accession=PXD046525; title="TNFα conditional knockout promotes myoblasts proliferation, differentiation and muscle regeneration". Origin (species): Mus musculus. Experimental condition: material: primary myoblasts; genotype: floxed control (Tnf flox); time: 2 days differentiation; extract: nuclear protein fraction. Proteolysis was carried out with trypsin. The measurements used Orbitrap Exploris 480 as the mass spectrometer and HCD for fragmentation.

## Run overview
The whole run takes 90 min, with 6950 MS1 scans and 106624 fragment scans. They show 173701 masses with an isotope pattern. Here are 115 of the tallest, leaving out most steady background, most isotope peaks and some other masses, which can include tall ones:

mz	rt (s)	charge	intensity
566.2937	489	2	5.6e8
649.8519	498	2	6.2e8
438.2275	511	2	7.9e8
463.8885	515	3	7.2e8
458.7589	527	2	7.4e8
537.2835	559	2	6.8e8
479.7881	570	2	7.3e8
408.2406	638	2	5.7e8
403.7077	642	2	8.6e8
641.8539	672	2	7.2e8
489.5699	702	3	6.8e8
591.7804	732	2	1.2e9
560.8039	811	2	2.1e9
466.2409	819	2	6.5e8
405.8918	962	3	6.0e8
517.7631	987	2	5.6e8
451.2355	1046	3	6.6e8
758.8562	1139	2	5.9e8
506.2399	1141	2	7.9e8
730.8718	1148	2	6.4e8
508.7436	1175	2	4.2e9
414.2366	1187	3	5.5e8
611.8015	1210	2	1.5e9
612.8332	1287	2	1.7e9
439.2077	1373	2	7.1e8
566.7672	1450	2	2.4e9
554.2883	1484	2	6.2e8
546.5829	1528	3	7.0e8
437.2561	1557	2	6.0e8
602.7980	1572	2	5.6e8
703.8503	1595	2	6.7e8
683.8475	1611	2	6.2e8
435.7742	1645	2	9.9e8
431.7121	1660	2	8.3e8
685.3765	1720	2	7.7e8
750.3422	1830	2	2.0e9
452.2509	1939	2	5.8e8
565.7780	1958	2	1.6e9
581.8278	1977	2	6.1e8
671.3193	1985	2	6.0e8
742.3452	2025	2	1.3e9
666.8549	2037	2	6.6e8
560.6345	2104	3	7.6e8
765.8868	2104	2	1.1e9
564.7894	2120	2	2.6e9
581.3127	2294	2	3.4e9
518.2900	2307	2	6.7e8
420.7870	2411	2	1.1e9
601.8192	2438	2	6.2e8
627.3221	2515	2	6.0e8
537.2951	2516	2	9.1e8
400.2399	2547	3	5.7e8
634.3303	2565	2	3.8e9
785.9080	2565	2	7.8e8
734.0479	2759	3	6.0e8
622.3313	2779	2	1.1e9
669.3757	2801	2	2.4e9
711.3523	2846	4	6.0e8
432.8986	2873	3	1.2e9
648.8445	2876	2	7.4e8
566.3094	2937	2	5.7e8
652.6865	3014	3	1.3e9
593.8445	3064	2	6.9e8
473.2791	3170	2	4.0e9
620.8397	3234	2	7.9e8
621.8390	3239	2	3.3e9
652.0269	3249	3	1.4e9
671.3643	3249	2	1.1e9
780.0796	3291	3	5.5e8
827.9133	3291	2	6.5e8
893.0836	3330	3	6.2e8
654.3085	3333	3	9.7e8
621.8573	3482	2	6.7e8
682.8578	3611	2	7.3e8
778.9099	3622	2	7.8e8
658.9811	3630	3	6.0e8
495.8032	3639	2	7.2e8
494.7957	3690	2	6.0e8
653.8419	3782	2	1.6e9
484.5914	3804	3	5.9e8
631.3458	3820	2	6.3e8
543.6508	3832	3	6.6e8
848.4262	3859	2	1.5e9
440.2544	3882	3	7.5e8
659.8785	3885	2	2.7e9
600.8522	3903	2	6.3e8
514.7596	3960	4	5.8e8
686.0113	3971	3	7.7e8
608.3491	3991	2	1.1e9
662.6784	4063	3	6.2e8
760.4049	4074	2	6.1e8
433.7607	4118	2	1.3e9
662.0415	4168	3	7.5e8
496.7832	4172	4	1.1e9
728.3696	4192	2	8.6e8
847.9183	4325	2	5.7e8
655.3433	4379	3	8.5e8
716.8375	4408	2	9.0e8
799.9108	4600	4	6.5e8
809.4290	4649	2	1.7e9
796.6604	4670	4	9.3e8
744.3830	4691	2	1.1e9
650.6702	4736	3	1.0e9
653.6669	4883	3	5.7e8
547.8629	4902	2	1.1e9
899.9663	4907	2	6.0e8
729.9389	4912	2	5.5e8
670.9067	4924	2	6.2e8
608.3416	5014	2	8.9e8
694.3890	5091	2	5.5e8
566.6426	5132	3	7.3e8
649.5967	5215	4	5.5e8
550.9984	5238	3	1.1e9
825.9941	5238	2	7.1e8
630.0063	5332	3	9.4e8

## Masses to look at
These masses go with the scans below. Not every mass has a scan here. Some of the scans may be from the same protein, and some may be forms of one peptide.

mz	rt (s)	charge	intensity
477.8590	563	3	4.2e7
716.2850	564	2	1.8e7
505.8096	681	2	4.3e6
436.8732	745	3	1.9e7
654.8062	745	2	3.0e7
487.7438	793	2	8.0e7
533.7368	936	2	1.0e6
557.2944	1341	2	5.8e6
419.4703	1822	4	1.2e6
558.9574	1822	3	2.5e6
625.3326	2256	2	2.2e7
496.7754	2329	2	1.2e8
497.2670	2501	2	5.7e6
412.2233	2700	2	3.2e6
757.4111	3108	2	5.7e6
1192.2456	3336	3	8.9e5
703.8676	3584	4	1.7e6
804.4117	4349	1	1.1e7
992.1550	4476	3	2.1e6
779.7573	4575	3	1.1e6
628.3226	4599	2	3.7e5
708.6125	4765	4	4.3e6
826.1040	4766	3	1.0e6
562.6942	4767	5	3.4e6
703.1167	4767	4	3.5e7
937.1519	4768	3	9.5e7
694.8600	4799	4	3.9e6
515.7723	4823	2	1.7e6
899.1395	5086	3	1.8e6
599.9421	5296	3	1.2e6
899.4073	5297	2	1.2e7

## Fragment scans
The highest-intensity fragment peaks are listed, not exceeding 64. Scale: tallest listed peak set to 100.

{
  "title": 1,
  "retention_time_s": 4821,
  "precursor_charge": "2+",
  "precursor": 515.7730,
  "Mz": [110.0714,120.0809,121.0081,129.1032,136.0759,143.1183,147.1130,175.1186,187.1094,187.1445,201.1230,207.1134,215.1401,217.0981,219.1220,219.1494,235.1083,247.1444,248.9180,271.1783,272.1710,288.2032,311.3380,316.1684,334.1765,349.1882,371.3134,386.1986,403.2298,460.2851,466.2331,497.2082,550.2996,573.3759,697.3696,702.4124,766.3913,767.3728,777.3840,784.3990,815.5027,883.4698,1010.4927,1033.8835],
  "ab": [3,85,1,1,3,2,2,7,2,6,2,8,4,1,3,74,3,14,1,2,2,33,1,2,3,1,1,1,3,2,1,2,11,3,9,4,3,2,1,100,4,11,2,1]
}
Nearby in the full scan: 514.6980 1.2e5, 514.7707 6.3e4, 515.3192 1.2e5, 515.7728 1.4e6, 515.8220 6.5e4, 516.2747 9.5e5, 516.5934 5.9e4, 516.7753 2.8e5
Top candidate: FVSFFDLR
Est. probability: 99%
Protein: Eukaryotic translation initiation factor 3 subunit I (Eif3i, Q9QZD9)
Interpreted peaks:
  784.3990 y6+
  120.0809 Imm-F
  219.1494 a2+
  288.2032 y2+
  247.1444 b2+
  550.2996 y4+
  883.4698 y7+
  697.3696 y5+
  207.1134 int SF-CO
  175.1186 y1+
  235.1083 int SF
  334.1765 b3+
  766.3913 y6-H2O+
  403.2298 y3+
  316.1684 b3-H2O+
  767.3728 y6-NH3+
  271.1783 y2-NH3+
  187.1094 int VS
  349.1882 y5++
  217.0981 int SF-H2O

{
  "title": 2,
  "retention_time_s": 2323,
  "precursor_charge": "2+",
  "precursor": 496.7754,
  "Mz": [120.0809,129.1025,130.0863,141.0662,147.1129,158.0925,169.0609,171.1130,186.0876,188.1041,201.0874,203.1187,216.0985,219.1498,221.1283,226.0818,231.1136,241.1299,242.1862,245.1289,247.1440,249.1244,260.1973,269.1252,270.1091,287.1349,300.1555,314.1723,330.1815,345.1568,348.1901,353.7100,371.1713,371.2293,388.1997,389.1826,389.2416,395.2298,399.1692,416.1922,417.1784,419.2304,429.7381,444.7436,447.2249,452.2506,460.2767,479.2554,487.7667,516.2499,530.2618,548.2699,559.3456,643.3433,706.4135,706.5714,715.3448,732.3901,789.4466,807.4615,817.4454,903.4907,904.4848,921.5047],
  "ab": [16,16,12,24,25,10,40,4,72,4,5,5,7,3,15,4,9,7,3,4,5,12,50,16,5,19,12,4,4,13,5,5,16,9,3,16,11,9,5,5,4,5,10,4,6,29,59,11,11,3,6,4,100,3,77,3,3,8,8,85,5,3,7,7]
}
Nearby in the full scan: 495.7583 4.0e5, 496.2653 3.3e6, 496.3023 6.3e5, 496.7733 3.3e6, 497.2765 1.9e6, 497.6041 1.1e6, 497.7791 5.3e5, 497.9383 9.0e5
Top candidate: ANTFVAELK
Est. probability: 99%
Protein: Malate dehydrogenase, mitochondrial (Mdh2, P08249)
Interpreted peaks:
  559.3456 y5+
  807.4615 y7+
  706.4135 y6+
  186.0876 b2+
  460.2767 y4+
  260.1973 y2+
  169.0609 b2-NH3+
  452.2506 y8-H2O++
  147.1129 y1+
  287.1349 b3+
  269.1252 b3-H2O+
  129.1025 y1-H2O+
  120.0809 Imm-F
  221.1283 int TF-CO
  300.1555 int VAE
  249.1244 int TF
  130.0863 y1-NH3+
  487.7667 p-H2O++
  389.2416 y3+
  158.0925 a2+
  231.1136 int TF-H2O
  371.2293 y3-H2O+
  395.2298 y7-H2O++
  789.4466 y7-H2O+
  216.0985 int NT
  904.4848 y8-NH3+
  921.5047 y8+
  447.2249 int FVAE
  270.1091 b3-NH3+
  201.0874 int AE
  247.1440 int FV
  419.2304 int TFVA
  353.7100 y6++
  416.1922 b4-H2O+
  348.1901 int TFV
  417.1784 b4-NH3+
  188.1041 int NT-CO
  314.1723 int AEL
  171.1130 int VA
  330.1815 int TFV-H2O
  219.1498 int FV-CO
  903.4907 y8-H2O+
  242.1862 y2-H2O+
  516.2499 b5-NH3+
  715.3448 b7-H2O+

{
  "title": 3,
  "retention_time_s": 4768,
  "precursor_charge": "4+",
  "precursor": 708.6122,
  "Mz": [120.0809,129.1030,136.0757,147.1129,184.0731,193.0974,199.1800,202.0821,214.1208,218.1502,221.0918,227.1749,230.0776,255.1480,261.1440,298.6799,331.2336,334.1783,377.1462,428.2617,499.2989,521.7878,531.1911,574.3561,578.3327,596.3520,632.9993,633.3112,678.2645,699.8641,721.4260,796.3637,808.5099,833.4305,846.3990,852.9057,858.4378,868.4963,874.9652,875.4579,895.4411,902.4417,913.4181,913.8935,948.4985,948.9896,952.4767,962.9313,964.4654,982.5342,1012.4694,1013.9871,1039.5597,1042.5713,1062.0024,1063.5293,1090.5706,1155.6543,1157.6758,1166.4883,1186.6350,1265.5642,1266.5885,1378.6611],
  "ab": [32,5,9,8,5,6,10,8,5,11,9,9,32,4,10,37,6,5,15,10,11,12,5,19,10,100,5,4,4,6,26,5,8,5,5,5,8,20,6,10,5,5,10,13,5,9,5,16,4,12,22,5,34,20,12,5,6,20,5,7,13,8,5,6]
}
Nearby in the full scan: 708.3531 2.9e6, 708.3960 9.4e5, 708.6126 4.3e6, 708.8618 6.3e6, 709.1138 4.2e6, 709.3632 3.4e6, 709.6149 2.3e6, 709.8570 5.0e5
Top candidate: GYLGPEQLPDC(cam)LKGC(cam)DVVVIPAGVPR with a sodium ion in place of a proton (+21.982 Da); the site is not settled
Est. probability: 40%
Protein: Malate dehydrogenase, mitochondrial (Mdh2, P08249), if the peptide is right
Interpreted peaks:
  596.3520 y6+
  298.6799 y6++
  1012.4694 b18++
  962.9313 b17++
  1062.0024 b19++
  499.2989 y5+
  428.2617 y4+
  221.0918 b2+
  136.0757 Imm-Y
  808.5099 y8+
  858.4378 b8+
  193.0974 a2+
  833.4305 y23+++
  334.1783 b3+
  255.1480 y2-NH3+

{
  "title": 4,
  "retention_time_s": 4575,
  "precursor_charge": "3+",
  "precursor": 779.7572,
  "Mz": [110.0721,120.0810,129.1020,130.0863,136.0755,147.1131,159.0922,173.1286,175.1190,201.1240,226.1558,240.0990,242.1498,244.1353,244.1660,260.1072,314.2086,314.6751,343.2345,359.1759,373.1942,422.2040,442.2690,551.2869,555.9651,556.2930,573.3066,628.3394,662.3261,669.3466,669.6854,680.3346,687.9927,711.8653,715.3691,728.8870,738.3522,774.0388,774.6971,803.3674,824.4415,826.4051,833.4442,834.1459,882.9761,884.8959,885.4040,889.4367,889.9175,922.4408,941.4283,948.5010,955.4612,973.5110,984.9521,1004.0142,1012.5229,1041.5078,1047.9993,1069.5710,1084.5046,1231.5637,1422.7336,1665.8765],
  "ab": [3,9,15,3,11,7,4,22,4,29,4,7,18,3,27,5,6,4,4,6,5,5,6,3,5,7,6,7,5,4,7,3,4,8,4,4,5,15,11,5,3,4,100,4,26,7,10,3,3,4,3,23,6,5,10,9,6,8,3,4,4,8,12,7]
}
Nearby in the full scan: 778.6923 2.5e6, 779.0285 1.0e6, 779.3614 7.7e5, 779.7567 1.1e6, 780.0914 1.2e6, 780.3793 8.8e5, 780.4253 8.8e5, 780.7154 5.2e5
Top candidate: SLLQMVPLDEGTSERPLQVPK
Est. probability: 90%
Protein: Inositol polyphosphate 5-phosphatase OCRL (Ocrl, Q6NVF0)
Interpreted peaks:
  833.4442 y15++
  201.1240 b2+
  244.1660 y2+
  882.9761 y16++
  948.5010 y17++
  173.1286 a2+
  242.1498 int LQ
  129.1020 y1-H2O+
  1004.0142 y18-NH3++
  147.1131 y1+
  1665.8765 y15+
  314.2086 b3+
  442.2690 b4+
  573.3066 b5+
  1012.5229 y18++
  359.1759 int QMV
  373.1942 int LQM
  260.1072 int QM
  226.1558 y2-H2O+
  343.2345 y3+
  824.4415 y15-H2O++
  130.0863 y1-NH3+
Probable co-eluting peptide: QQLSLYMDKFEEFQTTMAK/3 at m/z 780.04, with y5+ 551.2869, y8+ 955.4612, y9+ 1084.5046, y10+ 1231.5637

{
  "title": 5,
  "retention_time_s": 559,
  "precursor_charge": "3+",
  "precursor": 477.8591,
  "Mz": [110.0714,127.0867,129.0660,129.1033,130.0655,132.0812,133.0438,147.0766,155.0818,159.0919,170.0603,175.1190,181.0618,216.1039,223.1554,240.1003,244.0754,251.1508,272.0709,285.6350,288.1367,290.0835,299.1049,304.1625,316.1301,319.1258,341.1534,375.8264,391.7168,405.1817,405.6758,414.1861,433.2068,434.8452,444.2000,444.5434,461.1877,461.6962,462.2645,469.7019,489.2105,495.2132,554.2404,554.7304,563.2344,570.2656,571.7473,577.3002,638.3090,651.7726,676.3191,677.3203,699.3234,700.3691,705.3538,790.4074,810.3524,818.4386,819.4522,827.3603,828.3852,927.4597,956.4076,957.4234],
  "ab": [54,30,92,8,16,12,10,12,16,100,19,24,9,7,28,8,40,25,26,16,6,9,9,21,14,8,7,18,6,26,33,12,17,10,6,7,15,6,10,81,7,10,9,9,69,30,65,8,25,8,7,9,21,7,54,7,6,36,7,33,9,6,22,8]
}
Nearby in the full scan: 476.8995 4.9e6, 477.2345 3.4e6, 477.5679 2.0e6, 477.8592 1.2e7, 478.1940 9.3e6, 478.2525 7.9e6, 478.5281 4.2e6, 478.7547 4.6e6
Top candidate: EC(cam)WEQEHEER
Est. probability: 99%
Protein: Troponin I, slow skeletal muscle (Tnni1, Q9WUZ5)
Interpreted peaks:
  159.0919 Imm-W
  469.7019 y7-H2O++
  563.2344 y8-NH3++
  571.7473 y8++
  110.0714 Imm-H
  405.6758 y6-NH3++
  827.3603 y6+
  570.2656 y4+
  272.0709 b2-H2O+
  405.1817 y6-H2O++
  175.1190 y1+
  956.4076 y7+
  304.1625 y2+
  433.2068 y3+
  285.6350 y4++
  316.1301 int WE
  414.1861 y6++
  434.8452 y9+++
  133.0438 Imm-C(cam)
  290.0835 b2+
  651.7726 y9++
  341.1534 y5-H2O++
  288.1367 int WE-CO

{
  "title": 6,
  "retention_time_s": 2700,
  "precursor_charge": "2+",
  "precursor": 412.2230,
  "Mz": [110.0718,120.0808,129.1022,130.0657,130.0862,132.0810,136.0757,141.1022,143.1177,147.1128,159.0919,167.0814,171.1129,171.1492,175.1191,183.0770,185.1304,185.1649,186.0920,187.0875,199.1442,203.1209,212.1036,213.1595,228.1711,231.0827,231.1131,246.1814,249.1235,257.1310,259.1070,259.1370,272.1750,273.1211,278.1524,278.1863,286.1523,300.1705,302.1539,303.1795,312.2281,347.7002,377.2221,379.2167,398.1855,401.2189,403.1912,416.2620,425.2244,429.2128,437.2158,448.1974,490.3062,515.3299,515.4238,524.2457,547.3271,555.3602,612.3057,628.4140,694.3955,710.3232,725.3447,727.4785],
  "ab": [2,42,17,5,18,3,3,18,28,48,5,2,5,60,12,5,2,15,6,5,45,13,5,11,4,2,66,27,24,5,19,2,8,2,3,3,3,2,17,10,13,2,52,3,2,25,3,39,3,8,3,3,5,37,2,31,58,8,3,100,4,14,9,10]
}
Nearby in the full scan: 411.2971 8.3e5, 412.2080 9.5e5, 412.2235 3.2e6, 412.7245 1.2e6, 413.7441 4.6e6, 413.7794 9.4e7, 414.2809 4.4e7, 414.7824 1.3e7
Top candidate: EFGIMVK
Est. probability: 99%
Protein: Protein argonaute-2 (Ago2, Q8CJG0)
Interpreted peaks:
  547.3271 y5+
  377.2221 y3+
  147.1128 y1+
  120.0808 Imm-F
  246.1814 y2+
  401.2189 int GIMV
  249.1235 a2+
  259.1070 b2-H2O+
  130.0862 y1-NH3+
  302.1539 int GIM
  129.1022 y1-H2O+
  429.2128 b4-H2O+
  490.3062 y4+
  694.3955 y6+
  228.1711 y2-H2O+
  347.7002 y6++

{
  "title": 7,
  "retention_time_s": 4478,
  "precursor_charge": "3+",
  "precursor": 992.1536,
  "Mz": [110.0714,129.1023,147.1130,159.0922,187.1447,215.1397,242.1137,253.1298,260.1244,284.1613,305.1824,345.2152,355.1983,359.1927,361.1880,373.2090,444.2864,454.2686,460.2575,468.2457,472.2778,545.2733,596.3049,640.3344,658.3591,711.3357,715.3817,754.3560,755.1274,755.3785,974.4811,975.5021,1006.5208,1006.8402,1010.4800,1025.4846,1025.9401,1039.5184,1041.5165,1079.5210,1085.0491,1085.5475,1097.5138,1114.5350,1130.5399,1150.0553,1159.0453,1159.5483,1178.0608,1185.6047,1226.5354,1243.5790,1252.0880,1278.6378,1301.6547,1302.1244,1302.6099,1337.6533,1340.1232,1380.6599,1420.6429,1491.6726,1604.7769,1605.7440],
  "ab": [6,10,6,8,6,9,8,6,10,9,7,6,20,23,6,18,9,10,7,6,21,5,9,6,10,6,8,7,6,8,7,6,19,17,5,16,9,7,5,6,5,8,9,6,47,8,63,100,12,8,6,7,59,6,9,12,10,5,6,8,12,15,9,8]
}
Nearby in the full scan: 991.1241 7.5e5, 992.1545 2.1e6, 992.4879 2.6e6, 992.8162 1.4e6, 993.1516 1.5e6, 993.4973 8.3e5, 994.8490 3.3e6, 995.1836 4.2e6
Top candidate: ITSAVWGPLGEC(cam)VIAGHESGELN(deam)QYSAK
Est. probability: 98%
Protein: Eukaryotic translation initiation factor 3 subunit I (Eif3i, Q9QZD9)
Interpreted peaks:
  1159.5483 y22++ 13C
  1159.0453 y22++
  1252.0880 y23++
  1130.5399 y21++
  359.1927 int TSAV
  472.2778 b5+
  355.1983 b4-H2O+
  373.2090 b4+
  1491.6726 y14+
  1420.6429 y13+
  454.2686 b5-H2O+
  658.3591 b6+
  260.1244 int TSA
  129.1023 y1-H2O+
  596.3049 y5+
  444.2864 a5+
  1097.5138 y10+
  284.1613 b3-H2O+
  1604.7769 y15+
  215.1397 b2+
  715.3817 b7+
  159.0922 Imm-W
  242.1137 int TSA-H2O
  1380.6599 y26++
  305.1824 y3+
  1243.5790 y23-NH3++
  345.2152 a4+
  711.3357 y6+
  187.1447 a2+
  110.0714 Imm-H
  468.2457 y4+
  147.1130 y1+
  1010.4800 y9+

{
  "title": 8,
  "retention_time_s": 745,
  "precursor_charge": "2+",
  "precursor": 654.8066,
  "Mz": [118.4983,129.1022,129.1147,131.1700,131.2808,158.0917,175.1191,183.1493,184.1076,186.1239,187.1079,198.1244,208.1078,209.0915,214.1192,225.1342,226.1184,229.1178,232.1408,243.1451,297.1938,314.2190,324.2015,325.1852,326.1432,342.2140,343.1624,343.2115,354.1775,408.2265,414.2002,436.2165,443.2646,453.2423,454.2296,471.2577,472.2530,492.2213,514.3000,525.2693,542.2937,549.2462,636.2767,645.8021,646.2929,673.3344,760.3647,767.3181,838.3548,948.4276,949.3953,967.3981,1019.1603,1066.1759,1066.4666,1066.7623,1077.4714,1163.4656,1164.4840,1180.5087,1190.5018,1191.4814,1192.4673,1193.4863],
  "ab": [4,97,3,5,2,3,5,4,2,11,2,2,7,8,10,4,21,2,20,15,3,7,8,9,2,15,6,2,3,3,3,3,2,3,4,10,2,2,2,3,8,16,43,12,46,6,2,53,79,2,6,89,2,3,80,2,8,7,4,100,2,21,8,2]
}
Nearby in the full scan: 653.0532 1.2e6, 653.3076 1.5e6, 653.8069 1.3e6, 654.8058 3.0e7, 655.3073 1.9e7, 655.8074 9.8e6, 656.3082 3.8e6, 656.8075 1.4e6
Top candidate: KNVEAMSGMEGR
Est. probability: 99%
Protein: Troponin I, slow skeletal muscle (Tnni1, Q9WUZ5)
Interpreted peaks:
  1180.5087 y11+
  967.3981 y9+
  1066.4666 y10+
  838.3548 y8+
  767.3181 y7+
  646.2929 p-NH3++
  636.2767 y6+
  226.1184 b2-NH3+
  232.1408 y2+
  549.2462 y5+
  243.1451 b2+
  342.2140 b3+
  645.8021 p-H2O++
  186.1239 int NV-CO
  214.1192 int NV
  471.2577 b4+
  325.1852 b3-NH3+
  542.2937 b5+
  324.2015 b3-H2O+
  1077.4714 b10+
  314.2190 a3+
  949.3953 y9-H2O+
  673.3344 b6+
  343.1624 int NVE
  175.1191 y1+
  454.2296 b4-NH3+
  225.1342 b2-H2O+
  525.2693 b5-NH3+
  129.1147 Imm-R
  453.2423 b4-H2O+
  158.0917 y1-NH3+
  414.2002 int NVEA
  514.3000 a5+
  760.3647 b7+
  229.1178 int VE
  443.2646 a4+
  492.2213 y4+
  948.4276 b9+

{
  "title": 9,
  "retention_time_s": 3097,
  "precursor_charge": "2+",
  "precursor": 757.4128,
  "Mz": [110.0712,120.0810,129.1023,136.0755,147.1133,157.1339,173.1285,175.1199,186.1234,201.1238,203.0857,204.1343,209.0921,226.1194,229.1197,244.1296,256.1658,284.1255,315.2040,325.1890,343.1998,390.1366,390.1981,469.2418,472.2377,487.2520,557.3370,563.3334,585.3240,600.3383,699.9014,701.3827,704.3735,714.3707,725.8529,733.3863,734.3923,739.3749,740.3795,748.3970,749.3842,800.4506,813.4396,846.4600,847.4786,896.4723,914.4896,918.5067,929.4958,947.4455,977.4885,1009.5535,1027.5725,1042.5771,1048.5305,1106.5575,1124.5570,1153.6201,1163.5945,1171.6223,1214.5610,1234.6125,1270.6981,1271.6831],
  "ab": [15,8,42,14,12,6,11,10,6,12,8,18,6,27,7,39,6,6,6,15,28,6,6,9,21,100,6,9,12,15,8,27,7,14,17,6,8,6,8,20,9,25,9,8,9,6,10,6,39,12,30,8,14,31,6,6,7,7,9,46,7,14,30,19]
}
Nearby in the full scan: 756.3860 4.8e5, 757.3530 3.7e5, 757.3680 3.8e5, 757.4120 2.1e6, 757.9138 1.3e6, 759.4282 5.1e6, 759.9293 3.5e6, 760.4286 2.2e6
Top candidate: DKVELEVTLPGEGK
Est. probability: 99%
Protein: Protein argonaute-2 (Ago2, Q8CJG0)
Interpreted peaks:
  487.2520 y5+
  1171.6223 y11+
  129.1023 y1-H2O+
  929.4958 y9+
  244.1296 b2+
  1042.5771 y10+
  1270.6981 y12+
  343.1998 b3+
  701.3827 y7+
  226.1194 b2-H2O+
  800.4506 y8+
  472.2377 b4+
  748.3970 p-H2O++
  204.1343 y2+
  600.3383 y6+
  325.1890 b3-H2O+
  1027.5725 b9+
  714.3707 b6+
  201.1238 int VT
  585.3240 b5+
  147.1133 y1+
  173.1285 int VT-CO
  914.4896 b8+
  813.4396 b7+
  469.2418 y5-H2O+
  1009.5535 b9-H2O+
  699.9014 y13++
  229.1197 int VE
  1153.6201 y11-H2O+
  896.4723 b8-H2O+
  315.2040 a3+
  284.1255 int PGE
  186.1234 y2-H2O+
  390.1981 y4+

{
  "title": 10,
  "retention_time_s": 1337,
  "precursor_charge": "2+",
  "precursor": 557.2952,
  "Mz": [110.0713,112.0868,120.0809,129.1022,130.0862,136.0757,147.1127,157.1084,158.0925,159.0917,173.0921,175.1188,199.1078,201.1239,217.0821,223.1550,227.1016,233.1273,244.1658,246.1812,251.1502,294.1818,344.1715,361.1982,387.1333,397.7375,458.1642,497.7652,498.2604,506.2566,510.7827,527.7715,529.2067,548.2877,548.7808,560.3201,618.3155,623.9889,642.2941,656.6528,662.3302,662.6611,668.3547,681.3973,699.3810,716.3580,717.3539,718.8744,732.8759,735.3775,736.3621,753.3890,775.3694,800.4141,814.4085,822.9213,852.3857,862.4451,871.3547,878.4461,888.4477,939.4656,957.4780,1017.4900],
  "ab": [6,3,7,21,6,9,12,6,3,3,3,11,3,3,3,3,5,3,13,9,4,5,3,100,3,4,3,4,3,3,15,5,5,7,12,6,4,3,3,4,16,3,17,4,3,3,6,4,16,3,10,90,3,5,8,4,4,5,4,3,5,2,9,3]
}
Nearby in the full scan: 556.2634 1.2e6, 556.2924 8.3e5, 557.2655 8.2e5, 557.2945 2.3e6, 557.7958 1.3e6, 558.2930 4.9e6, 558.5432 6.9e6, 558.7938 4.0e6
Top candidate: RPVEVGDWR
Est. probability: 40%
Protein: Troponin I, slow skeletal muscle (Tnni1, Q9WUZ5), if the peptide is right
Interpreted peaks:
  361.1982 y2+
  753.3890 b7+
  548.7808 p-NH3++
  175.1188 y1+
  736.3621 b7-NH3+
  957.4780 y8+
  548.2877 p-H2O++
  157.1084 y1-H2O+
  344.1715 y2-NH3+
  159.0917 Imm-W
  735.3775 b7-H2O+
  158.0925 y1-NH3+
  233.1273 b4-NH3++
  112.0868 Imm-R-NH3
  939.4656 b8+

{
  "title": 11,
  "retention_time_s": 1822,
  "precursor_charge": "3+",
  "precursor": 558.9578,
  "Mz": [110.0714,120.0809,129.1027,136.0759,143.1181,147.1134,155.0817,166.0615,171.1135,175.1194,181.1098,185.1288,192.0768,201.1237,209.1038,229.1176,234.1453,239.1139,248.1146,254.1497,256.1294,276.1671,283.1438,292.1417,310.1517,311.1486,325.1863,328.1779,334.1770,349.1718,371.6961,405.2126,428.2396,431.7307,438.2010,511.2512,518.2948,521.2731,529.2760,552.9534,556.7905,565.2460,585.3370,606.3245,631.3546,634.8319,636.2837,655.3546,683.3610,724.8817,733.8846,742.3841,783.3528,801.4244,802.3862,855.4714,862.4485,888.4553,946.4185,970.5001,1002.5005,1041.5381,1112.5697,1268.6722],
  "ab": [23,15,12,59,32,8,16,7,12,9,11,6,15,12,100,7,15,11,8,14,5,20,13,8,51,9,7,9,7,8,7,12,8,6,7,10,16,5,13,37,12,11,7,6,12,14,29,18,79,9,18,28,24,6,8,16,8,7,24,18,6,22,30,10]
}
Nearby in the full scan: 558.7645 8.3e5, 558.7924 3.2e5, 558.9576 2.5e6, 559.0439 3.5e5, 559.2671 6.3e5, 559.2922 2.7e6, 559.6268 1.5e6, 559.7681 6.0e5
Top candidate: AHTPGVAADLSHIETR
Est. probability: 99%
Protein: Malate dehydrogenase, mitochondrial (Mdh2, P08249)
Interpreted peaks:
  209.1038 b2+
  683.3610 y13++
  310.1517 b3+
  552.9534 p-H2O+++
  143.1181 int VA-CO
  1112.5697 y10+
  742.3841 y6+
  110.0714 Imm-H
  1041.5381 y9+
  276.1671 y2+
  970.5001 y8+
  733.8846 y14++
  655.3546 y5+
  855.4714 y7+
  518.2948 y4+
  155.0817 int PG
  254.1497 int PGV
  634.8319 y12++
  171.1135 int VA
  405.2126 y3+
  201.1237 int LS
  556.7905 y10++
  181.1098 a2+
  239.1139 int HT
  1268.6722 y12+
  511.2512 int PGVAAD
  724.8817 y14-H2O++
  175.1194 y1+
  328.1779 y5++
  428.2396 y7++
  292.1417 b3-H2O+
  802.3862 b9-H2O+
  371.6961 y6++
  325.1863 int PGVA
  229.1176 int DL
  606.3245 y11++
  1002.5005 b11-H2O+
  256.1294 int TPG
  521.2731 y9++

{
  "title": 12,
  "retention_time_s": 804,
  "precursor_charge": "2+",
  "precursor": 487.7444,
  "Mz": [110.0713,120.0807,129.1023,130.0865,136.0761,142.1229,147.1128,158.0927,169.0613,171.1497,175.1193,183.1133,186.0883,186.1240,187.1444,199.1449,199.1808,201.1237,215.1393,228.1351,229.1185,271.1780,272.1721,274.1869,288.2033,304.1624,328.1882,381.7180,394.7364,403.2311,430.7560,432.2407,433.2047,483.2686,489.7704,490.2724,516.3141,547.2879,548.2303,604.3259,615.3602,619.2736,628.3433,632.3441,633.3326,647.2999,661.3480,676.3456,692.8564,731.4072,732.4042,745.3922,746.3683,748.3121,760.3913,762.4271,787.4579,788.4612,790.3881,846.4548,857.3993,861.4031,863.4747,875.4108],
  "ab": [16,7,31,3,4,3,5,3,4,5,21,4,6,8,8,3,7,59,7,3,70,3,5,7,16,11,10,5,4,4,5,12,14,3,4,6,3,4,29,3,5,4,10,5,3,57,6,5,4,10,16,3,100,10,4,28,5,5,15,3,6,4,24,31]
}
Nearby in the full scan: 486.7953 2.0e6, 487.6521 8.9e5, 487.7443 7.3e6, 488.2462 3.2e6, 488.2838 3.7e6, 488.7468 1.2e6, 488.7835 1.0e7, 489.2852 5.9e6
Top candidate: VEVVDEER
Est. probability: 99%
Protein: Troponin I, slow skeletal muscle (Tnni1, Q9WUZ5)
Interpreted peaks:
  746.3683 y6+
  229.1185 b2+
  201.1237 a2+
  647.2999 y5+
  875.4108 y7+
  548.2303 y4+
  175.1193 y1+
  433.2047 y3+
  304.1624 y2+
  328.1882 b3+
  857.3993 y7-H2O+
  171.1497 int VV-CO
  158.0927 y1-NH3+
  199.1449 int VV

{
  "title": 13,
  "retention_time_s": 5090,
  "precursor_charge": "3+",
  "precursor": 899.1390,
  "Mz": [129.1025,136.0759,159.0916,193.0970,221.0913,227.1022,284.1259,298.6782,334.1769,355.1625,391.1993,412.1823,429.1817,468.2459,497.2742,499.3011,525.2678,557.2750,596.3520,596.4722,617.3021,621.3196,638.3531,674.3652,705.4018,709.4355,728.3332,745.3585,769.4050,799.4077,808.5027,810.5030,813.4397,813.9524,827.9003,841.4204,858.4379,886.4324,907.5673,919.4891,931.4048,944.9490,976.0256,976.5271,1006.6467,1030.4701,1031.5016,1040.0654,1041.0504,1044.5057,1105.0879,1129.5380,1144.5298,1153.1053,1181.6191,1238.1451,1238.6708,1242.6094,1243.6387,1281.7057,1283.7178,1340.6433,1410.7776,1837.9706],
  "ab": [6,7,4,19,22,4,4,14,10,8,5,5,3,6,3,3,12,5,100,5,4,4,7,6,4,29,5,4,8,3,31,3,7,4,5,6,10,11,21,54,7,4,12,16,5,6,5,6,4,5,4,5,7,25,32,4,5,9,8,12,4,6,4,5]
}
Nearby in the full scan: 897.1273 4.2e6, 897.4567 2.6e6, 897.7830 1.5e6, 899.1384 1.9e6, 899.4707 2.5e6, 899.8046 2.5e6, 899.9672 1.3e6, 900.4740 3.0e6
Top candidate: GYLGPEQLPDCLKGCDVVVIPAGVPR
Est. probability: 99%
Protein: Malate dehydrogenase, mitochondrial (Mdh2, P08249)
Interpreted peaks:
  596.3520 y6+
  919.4891 y18++
  1181.6191 y23++
  808.5027 y8+
  709.4355 y7+
  1153.1053 y22++
  221.0913 b2+
  907.5673 y9+
  193.0970 a2+
  976.5271 y19++ 13C
  298.6782 y6++
  1281.7057 y13+
  976.0256 y19++
  858.4379 b8+
  334.1769 b3+
  355.1625 int PEQ
  136.0759 Imm-Y
  813.4397 y16++
  1040.0654 y20++
  841.4204 b8-NH3+
  468.2459 int PEQL
  557.2750 int PDCLK
  728.3332 b7-NH3+
  1837.9706 y18+
  412.1823 int GPEQ
  1006.6467 y10+
  391.1993 b4+
  745.3585 b7+
  705.4018 y14++
  284.1259 int GPE
  1238.1451 y24++
  227.1022 int PE
  617.3021 b6+
  499.3011 y5+
  429.1817 int LPDC

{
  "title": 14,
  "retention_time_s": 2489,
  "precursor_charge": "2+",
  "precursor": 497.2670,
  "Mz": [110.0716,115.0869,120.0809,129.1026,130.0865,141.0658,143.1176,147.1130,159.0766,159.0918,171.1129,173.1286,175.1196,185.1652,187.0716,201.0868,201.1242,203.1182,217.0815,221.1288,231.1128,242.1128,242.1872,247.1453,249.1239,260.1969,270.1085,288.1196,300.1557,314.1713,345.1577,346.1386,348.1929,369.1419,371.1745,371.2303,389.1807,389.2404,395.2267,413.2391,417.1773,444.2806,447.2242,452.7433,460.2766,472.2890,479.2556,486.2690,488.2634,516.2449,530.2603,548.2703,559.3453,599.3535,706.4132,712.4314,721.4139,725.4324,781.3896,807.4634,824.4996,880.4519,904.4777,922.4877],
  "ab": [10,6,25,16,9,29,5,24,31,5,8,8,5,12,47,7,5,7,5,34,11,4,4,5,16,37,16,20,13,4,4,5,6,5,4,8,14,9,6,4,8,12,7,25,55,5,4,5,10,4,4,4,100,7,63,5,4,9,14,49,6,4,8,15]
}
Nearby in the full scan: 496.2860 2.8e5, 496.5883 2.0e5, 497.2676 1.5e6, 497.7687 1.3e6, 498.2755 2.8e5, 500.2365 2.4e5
Against scan 2, this peptide measures about 0.98 Da heavier. Shared peaks include scan 2's y1+, y2+, y3+, y4+, y5+, y6+ and y7+. Shifted by that mass: that scan's b2+ to 187.0716, b3+ to 288.1196, y8+ to 922.4877.
Top candidate: AN(deam)TFVAELK
Est. probability: 99%
Protein: Malate dehydrogenase, mitochondrial (Mdh2, P08249)
Interpreted peaks:
  559.3453 y5+
  706.4132 y6+
  460.2766 y4+
  807.4634 y7+
  187.0716 b2+
  260.1969 y2+
  221.1288 int TF-CO
  159.0766 a2+
  452.7433 y8-H2O++
  120.0809 Imm-F
  147.1130 y1+
  288.1196 b3+
  270.1085 b3-H2O+
  129.1026 y1-H2O+
  249.1239 int TF
  922.4877 y8+
  300.1557 int VAE
  231.1128 int TF-H2O
  488.2634 p-H2O++
  389.2404 y3+
  130.0865 y1-NH3+
  171.1129 int VA
  371.2303 y3-H2O+
  904.4777 y8-H2O+
  417.1773 b4-H2O+
  201.0868 int AE
  447.2242 int FVAE
  348.1929 int TFV
  395.2267 y7-H2O++
  217.0815 int N(deam)T
  143.1176 int VA-CO
  247.1453 int FV
  314.1713 int AEL
  516.2449 b5-H2O+
  242.1872 y2-H2O+
  413.2391 int VAEL

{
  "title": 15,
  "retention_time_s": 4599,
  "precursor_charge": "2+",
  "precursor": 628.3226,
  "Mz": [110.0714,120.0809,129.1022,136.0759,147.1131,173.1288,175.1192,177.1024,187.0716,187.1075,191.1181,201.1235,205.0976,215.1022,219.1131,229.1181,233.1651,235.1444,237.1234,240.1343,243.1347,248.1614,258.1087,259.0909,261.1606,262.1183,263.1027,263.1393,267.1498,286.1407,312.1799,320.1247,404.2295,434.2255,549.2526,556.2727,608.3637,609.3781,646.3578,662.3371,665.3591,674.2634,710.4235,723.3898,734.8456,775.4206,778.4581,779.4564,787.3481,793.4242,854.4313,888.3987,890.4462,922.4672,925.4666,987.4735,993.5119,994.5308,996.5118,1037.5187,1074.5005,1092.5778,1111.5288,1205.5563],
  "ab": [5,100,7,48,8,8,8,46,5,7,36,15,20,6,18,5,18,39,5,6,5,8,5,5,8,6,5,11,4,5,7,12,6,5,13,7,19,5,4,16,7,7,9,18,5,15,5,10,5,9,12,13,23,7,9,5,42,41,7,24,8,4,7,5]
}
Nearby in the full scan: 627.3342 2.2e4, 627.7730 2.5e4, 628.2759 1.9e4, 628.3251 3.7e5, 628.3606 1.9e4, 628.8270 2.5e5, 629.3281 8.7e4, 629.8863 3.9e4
Top candidate: no reliable match

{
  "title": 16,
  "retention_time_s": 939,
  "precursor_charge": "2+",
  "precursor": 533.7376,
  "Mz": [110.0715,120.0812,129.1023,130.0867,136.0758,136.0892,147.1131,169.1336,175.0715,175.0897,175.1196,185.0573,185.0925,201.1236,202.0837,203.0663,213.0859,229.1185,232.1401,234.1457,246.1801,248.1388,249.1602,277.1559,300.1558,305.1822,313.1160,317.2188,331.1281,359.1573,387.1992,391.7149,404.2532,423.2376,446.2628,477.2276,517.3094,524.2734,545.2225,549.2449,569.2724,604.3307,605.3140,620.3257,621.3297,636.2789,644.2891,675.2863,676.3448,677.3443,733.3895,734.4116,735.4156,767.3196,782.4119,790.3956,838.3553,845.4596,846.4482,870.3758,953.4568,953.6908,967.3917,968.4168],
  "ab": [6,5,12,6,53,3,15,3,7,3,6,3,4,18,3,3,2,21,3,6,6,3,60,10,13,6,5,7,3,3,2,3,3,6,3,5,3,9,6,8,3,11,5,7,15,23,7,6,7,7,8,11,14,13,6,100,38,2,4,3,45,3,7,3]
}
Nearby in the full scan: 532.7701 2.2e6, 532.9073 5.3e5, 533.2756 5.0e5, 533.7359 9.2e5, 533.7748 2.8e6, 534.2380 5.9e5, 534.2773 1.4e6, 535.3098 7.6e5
Compared with scan 8, this peptide measures about 242.14 Da lighter. The peaks in common include that scan's y1+, y2+, y5+, y6+, y7+, y8+ and y9+. Shifted by that mass: scan 8's b4+ to 229.1185 (b2+ here), b5+ to 300.1558 (b3+ here).
Top candidate: VEAMSGMEGR
Est. probability: 99%
Protein: Troponin I, slow skeletal muscle (Tnni1, Q9WUZ5)
Interpreted peaks:
  838.3553 y8+
  636.2789 y6+
  229.1185 b2+
  201.1236 a2+
  767.3196 y7+
  300.1558 b3+
  549.2449 y5+
  967.3917 y9+
  175.1196 y1+
  232.1401 y2+

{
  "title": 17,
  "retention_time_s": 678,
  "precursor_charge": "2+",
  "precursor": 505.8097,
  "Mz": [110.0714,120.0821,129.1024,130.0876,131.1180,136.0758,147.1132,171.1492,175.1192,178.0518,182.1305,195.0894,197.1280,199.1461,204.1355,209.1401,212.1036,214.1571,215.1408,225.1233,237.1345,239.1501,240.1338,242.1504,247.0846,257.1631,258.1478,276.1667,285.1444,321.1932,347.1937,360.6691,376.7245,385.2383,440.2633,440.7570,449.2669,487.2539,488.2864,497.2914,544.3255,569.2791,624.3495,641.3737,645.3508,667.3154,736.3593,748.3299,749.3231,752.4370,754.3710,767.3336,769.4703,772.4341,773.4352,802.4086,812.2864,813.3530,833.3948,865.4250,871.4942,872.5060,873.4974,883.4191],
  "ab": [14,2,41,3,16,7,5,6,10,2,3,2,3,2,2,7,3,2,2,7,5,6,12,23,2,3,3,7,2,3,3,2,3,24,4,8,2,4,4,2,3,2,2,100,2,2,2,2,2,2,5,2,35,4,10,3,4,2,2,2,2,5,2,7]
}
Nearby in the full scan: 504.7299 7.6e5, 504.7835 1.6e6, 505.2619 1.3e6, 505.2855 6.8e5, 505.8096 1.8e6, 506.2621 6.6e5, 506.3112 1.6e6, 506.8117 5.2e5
Top candidate: LQKPNAAIR
Est. probability: 99%
Protein: Hsc70-interacting protein (St13, Q99L47)
Interpreted peaks:
  641.3737 y6+
  769.4703 y7+
  385.2383 y7++
  242.1504 b2+
  175.1192 y1+
  440.7570 y8-NH3++
  225.1233 b2-NH3+
  544.3255 y5+
  212.1036 int PN
  376.7245 y7-NH3++
  257.1631 int QK
  321.1932 y6++
  214.1571 a2+
  497.2914 p-NH3++
  449.2669 y8++
  624.3495 y6-NH3+
  752.4370 y7-NH3+

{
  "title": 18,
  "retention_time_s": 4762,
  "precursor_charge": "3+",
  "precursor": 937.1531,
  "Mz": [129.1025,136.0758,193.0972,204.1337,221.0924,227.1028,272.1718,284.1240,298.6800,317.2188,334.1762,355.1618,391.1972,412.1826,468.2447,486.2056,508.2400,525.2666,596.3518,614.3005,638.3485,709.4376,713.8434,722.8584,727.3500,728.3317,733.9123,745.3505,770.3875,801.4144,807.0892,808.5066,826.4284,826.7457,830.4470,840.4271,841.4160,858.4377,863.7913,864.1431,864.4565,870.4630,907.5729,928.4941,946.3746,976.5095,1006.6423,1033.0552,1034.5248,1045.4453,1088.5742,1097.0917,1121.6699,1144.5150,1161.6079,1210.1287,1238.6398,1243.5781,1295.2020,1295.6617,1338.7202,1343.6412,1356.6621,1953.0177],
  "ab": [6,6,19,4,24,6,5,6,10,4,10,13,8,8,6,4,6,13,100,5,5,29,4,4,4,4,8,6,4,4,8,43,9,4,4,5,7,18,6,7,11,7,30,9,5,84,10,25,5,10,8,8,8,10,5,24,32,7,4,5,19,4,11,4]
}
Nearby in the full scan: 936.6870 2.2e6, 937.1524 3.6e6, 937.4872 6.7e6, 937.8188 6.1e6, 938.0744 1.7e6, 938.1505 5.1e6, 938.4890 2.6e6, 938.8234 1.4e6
Compared with scan 13, this peptide measures about 114.04 Da heavier. Recurring here: that scan's b7+, b8+, y6+, y6++, y7+, y8+, y9+ and y10+. Shifted by that mass, divided by the ion's charge: that scan's y16++ to 870.4630, y18++ to 976.5095, y19++ to 1033.0552, y22++ to 1210.1287, y23++ to 1238.6398.
Top candidate: GYLGPEQLPDC(cam)LKGC(cam)DVVVIPAGVPR
Est. probability: 99%
Protein: Malate dehydrogenase, mitochondrial (Mdh2, P08249)
Interpreted peaks:
  596.3518 y6+
  976.5095 y18++
  808.5066 y8+
  1238.6398 y23++
  907.5729 y9+
  709.4376 y7+
  1033.0552 y19++
  1210.1287 y22++
  221.0924 b2+
  193.0972 a2+
  1338.7202 y13+
  858.4377 b8+
  355.1618 int PEQ
  334.1762 b3+
  298.6800 y6++
  1006.6423 y10+
  733.9123 y14++
  412.1826 int GPEQ
  391.1972 b4+
  1088.5742 y20-NH3++
  1121.6699 y11+
  870.4630 y16++
  841.4160 b8-NH3+
  745.3505 b7+
  468.2447 int PEQL
  227.1028 int PE
  136.0758 Imm-Y
  284.1240 int GPE
  863.7913 y24+++
  614.3005 int PDC(cam)LK
  840.4271 b8-H2O+
  272.1718 y2+
  1161.6079 y21++
  486.2056 int LPDC(cam)
  728.3317 b7-NH3+
  830.4470 a8+
  1343.6412 b12+

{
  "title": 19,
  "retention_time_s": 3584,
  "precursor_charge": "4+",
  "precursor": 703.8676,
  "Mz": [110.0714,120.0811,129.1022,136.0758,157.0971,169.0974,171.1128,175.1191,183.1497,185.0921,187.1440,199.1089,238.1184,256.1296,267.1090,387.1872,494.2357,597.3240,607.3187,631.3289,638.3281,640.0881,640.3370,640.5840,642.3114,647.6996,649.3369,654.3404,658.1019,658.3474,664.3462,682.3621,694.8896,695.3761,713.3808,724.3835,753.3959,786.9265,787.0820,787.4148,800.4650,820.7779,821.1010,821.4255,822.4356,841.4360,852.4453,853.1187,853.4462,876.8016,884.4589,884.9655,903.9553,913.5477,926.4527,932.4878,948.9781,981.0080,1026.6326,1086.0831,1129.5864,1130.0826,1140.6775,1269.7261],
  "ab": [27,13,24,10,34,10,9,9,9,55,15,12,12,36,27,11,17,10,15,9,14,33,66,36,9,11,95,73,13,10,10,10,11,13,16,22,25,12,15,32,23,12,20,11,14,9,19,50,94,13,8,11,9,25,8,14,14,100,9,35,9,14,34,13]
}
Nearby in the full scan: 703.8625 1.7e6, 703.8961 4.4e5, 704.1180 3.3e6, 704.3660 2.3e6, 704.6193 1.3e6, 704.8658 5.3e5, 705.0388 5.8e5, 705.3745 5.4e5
Top candidate: SPAPTTSPIPGYAFKPPPRPDFGTTGR
Est. probability: 99%
Protein: Protein argonaute-2 (Ago2, Q8CJG0)
Interpreted peaks:
  981.0080 y18++
  649.3369 y12++
  853.4462 y24+++ 13C
  654.3404 y18+++
  640.3370 y12-H2O++
  185.0921 b2+
  853.1187 y24+++
  256.1296 b3+
  1086.0831 y20++
  157.0971 a2+
  640.0881 y24++++
  787.4148 y22+++ 13C
  753.3959 y21+++
  724.3835 y20+++
  852.4453 b9+
  713.3808 y13++
  787.0820 y22+++
  822.4356 y15++
  932.4878 y17++
  1130.0826 y21++ 13C
  638.3281 y6+
  120.0811 Imm-F
  876.8016 y25+++
  786.9265 y14++
  199.1089 int PT
  238.1184 b3-H2O+
  387.1872 int PTTS
  664.3462 int PGYAFK
  597.3240 int PTTSPI
  169.0974 int PA
  136.0758 Imm-Y
  642.3114 b7+
  903.9553 y16++
  175.1191 y1+
  1129.5864 y21++
  171.1128 int PT-CO

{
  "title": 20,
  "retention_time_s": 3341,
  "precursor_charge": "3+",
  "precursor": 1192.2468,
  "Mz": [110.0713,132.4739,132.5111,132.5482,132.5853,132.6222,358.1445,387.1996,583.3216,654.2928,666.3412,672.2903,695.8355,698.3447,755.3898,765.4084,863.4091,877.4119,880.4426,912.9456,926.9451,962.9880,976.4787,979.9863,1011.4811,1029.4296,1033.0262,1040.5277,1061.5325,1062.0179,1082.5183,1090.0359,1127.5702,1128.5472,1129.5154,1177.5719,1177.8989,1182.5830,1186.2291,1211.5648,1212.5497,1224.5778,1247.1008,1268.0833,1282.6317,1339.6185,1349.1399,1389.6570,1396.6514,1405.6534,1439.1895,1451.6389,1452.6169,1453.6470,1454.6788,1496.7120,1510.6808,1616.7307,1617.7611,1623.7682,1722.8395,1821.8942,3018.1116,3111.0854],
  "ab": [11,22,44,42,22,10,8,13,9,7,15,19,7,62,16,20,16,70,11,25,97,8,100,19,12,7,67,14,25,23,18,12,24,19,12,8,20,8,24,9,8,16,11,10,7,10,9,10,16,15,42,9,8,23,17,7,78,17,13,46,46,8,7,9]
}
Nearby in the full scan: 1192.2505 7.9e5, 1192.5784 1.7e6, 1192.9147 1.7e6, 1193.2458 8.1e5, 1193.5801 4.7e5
Top candidate: TERPVN(deam)SAALSPNYDHVVLGGGQEAMDVTTTSTR
Est. probability: 99%
Protein: Eukaryotic translation initiation factor 3 subunit I (Eif3i, Q9QZD9)
Interpreted peaks:
  976.4787 b18++
  926.9451 b17++
  1510.6808 y15+
  877.4119 b16++
  1033.0262 b19++
  698.3447 b6+
  1722.8395 y17+
  1623.7682 y16+
  1439.1895 y28++
  1061.5325 b20++
  1127.5702 b11+
  1186.2291 p-H2O+++
  1453.6470 y14+
  765.4084 y7+
  979.9863 y19++
  1082.5183 y10+
  1616.7307 b15+
  863.4091 y8-NH3+
  1224.5778 y23++
  1396.6514 y13+
  1405.6534 b27++
  666.3412 y6+
  1040.5277 b10+
  387.1996 b3+
  1090.0359 b21++
  1011.4811 y9+
  1247.1008 b24++
  880.4426 y8+
  110.0713 Imm-H
  1339.6185 y12+
  1268.0833 y24++
  583.3216 b5+
  1211.5648 y11+
  1821.8942 y18+
  1182.5830 b23++
  1282.6317 b25++
  1496.7120 y29++

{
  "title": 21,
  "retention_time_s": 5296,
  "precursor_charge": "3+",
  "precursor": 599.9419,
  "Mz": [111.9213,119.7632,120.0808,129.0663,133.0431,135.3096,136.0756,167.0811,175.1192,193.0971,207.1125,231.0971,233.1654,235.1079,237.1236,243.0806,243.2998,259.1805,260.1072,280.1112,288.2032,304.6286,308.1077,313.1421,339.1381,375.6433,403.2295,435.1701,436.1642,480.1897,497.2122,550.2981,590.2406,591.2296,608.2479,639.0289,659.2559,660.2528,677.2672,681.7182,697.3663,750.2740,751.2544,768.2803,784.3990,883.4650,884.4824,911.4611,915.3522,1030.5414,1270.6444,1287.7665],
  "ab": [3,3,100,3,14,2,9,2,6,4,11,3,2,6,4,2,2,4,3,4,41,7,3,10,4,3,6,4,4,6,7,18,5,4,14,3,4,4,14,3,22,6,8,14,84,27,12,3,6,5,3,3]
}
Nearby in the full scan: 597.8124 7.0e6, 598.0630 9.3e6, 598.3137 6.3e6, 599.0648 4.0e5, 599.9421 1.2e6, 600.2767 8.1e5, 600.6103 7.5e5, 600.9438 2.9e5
Relative to scan 1, the neutral mass is about 767.27 Da heavier. Shared peaks include that scan's y1+, y2+, y3+, y4+, y5+, y6+ and y7+.
Top candidate: QMGYQC(cam)FVSFFDLR
Est. probability: 99%
Protein: Eukaryotic translation initiation factor 3 subunit I (Eif3i, Q9QZD9)
Interpreted peaks:
  120.0808 Imm-F
  784.3990 y6+
  288.2032 y2+
  883.4650 y7+
  697.3663 y5+
  550.2981 y4+
  768.2803 b6+
  608.2479 b5+
  133.0431 Imm-C(cam)
  207.1125 int SF-CO
  136.0756 Imm-Y
  751.2544 b6-NH3+
  915.3522 b7+
  750.2740 b6-H2O+
  403.2295 y3+
  175.1192 y1+
  235.1079 int SF
  480.1897 b4+
  1030.5414 y8+
  590.2406 b5-H2O+
  436.1642 int QC(cam)F
  280.1112 int C(cam)F-CO
  308.1077 int C(cam)F
  260.1072 b2+
  243.0806 b2-NH3+

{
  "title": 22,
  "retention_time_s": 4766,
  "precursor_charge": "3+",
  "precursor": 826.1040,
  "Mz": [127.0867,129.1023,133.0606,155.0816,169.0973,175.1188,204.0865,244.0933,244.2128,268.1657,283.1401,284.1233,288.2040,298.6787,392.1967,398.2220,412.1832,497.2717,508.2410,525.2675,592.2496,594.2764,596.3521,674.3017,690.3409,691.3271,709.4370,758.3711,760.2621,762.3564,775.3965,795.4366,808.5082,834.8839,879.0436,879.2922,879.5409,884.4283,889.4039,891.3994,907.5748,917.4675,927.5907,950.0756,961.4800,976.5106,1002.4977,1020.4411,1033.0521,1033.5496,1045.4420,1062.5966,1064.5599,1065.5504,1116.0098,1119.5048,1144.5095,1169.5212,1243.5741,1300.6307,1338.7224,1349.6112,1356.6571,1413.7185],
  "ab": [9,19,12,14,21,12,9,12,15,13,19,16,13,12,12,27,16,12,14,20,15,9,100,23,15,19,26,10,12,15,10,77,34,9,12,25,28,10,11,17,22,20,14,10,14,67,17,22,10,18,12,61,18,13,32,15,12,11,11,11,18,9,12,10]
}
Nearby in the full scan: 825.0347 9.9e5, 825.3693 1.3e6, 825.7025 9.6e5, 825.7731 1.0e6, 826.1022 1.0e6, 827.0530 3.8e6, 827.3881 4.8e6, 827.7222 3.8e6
Relative to scan 13, the neutral mass is about 219.11 Da lighter. Shared peaks include scan 13's y6+, y6++, y7+, y8+ and y9+.
Top candidate: GPEQLPDC(cam)LKGC(cam)DVVVIPAGVPR
Est. probability: 90%
Protein: Malate dehydrogenase, mitochondrial (Mdh2, P08249)
Interpreted peaks:
  596.3521 y6+
  976.5106 y18++
  808.5082 y8+
  709.4370 y7+
  907.5748 y9+
  525.2675 b5+
  1338.7224 y13+
  1033.5496 y19++ 13C
  284.1233 b3+
  412.1832 b4+
  155.0816 b2+
  508.2410 b5-NH3+
  298.6787 y6++
  497.2717 a5+
  175.1188 y1+
  884.4283 b16++
  1033.0521 y19++
  127.0867 a2+
  834.8839 b15++

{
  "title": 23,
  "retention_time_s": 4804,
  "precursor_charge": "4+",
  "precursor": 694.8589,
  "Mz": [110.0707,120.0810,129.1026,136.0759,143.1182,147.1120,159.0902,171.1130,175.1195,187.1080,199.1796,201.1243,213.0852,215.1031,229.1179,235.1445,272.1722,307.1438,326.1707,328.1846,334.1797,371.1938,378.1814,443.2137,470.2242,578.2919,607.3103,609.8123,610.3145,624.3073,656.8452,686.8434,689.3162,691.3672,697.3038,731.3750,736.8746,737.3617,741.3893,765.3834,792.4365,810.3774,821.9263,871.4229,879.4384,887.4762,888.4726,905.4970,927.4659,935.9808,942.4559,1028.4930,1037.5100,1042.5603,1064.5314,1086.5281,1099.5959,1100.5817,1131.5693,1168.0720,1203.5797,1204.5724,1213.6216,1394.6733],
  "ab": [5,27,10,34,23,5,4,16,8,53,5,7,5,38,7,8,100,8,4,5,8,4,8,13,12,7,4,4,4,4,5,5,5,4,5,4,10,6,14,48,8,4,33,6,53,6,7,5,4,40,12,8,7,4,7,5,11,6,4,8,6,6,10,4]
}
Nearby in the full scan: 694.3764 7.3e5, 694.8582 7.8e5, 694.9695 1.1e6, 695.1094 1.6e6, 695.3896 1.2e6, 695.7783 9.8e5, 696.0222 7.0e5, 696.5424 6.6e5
Top candidate: VAYVQLAHGQTFTFPDLFPEKDPR
Est. probability: 90%
Protein: Large ribosomal subunit protein uL23m (Mrpl23, O35972)
Interpreted peaks:
  272.1722 y2+
  879.4384 b16-H2O++
  935.9808 b17-H2O++
  136.0759 Imm-Y
  821.9263 b15-H2O++
  120.0810 Imm-F
  143.1182 a2+
  171.1130 b2+
  741.3893 y6+
  470.2242 int PEKD
  1213.6216 y10+
  175.1195 y1+
  334.1797 b3+
  229.1179 int DL
  201.1243 int DL-CO
  871.4229 y7-NH3+
  110.0707 Imm-H
  213.0852 int PD
  731.3750 y12++
  326.1707 int PDL
  371.1938 y6++
  607.3103 y10++
  1131.5693 b20++

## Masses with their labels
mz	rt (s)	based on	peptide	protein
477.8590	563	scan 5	EC(cam)WEQEHEER	Tnni1
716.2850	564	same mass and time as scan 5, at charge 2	EC(cam)WEQEHEER	Tnni1
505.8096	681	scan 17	LQKPNAAIR	St13
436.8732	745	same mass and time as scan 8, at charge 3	KNVEAMSGMEGR	Tnni1
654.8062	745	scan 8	KNVEAMSGMEGR	Tnni1
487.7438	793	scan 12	VEVVDEER	Tnni1
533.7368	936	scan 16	VEAMSGMEGR	Tnni1
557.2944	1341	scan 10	RPVEVGDWR (only a guess)	Tnni1, if the peptide is right
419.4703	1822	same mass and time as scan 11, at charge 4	AHTPGVAADLSHIETR	Mdh2
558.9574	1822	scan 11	AHTPGVAADLSHIETR	Mdh2
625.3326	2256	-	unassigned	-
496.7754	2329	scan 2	ANTFVAELK	Mdh2
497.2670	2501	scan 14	AN(deam)TFVAELK	Mdh2
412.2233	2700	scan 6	EFGIMVK	Ago2
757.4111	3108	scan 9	DKVELEVTLPGEGK	Ago2
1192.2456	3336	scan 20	TERPVN(deam)SAALSPNYDHVVLGGGQEAMDVTTTSTR	Eif3i
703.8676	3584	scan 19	SPAPTTSPIPGYAFKPPPRPDFGTTGR	Ago2
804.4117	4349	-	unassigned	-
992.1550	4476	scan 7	ITSAVWGPLGEC(cam)VIAGHESGELN(deam)QYSAK	Eif3i
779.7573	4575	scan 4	SLLQMVPLDEGTSERPLQVPK	Ocrl
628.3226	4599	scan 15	unassigned	-
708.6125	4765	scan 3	GYLGPEQLPDC(cam)LKGC(cam)DVVVIPAGVPR with a sodium ion in place of a proton (+21.982 Da); the site is not settled (only a guess)	Mdh2, if the peptide is right
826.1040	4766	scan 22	GPEQLPDC(cam)LKGC(cam)DVVVIPAGVPR	Mdh2
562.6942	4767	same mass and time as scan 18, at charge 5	GYLGPEQLPDC(cam)LKGC(cam)DVVVIPAGVPR	Mdh2
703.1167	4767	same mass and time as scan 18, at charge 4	GYLGPEQLPDC(cam)LKGC(cam)DVVVIPAGVPR	Mdh2
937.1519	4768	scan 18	GYLGPEQLPDC(cam)LKGC(cam)DVVVIPAGVPR	Mdh2
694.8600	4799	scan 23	VAYVQLAHGQTFTFPDLFPEKDPR	Mrpl23
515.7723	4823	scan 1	FVSFFDLR	Eif3i
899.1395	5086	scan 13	GYLGPEQLPDCLKGCDVVVIPAGVPR	Mdh2
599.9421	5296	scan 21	QMGYQC(cam)FVSFFDLR	Eif3i
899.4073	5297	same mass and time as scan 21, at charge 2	QMGYQC(cam)FVSFFDLR	Eif3i

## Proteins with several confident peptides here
- Scans 1, 7, 20 and 21: 4 peptides of Eukaryotic translation initiation factor 3 subunit I (Eif3i, Q9QZD9). These scans cover residues 115-128, 149-176 and 228-261 of its 325 residues.
- Scans 2, 11, 13, 14, 18 and 22: 4 peptides of Malate dehydrogenase, mitochondrial (Mdh2, P08249). These scans cover residues 59-74, 79-104 and 177-185 of its 338 residues. Scan 3 may belong here too.
- Scans 5, 8, 12 and 16: 4 peptides of Troponin I, slow skeletal muscle (Tnni1, Q9WUZ5). These scans cover residues 28-37, 73-80 and 163-174 of its 187 residues. Scan 10 may belong here too.
- Scans 6, 9 and 19: 3 peptides of Protein argonaute-2 (Ago2, Q8CJG0). These scans cover residues 11-37, 112-125 and 397-403 of its 860 residues.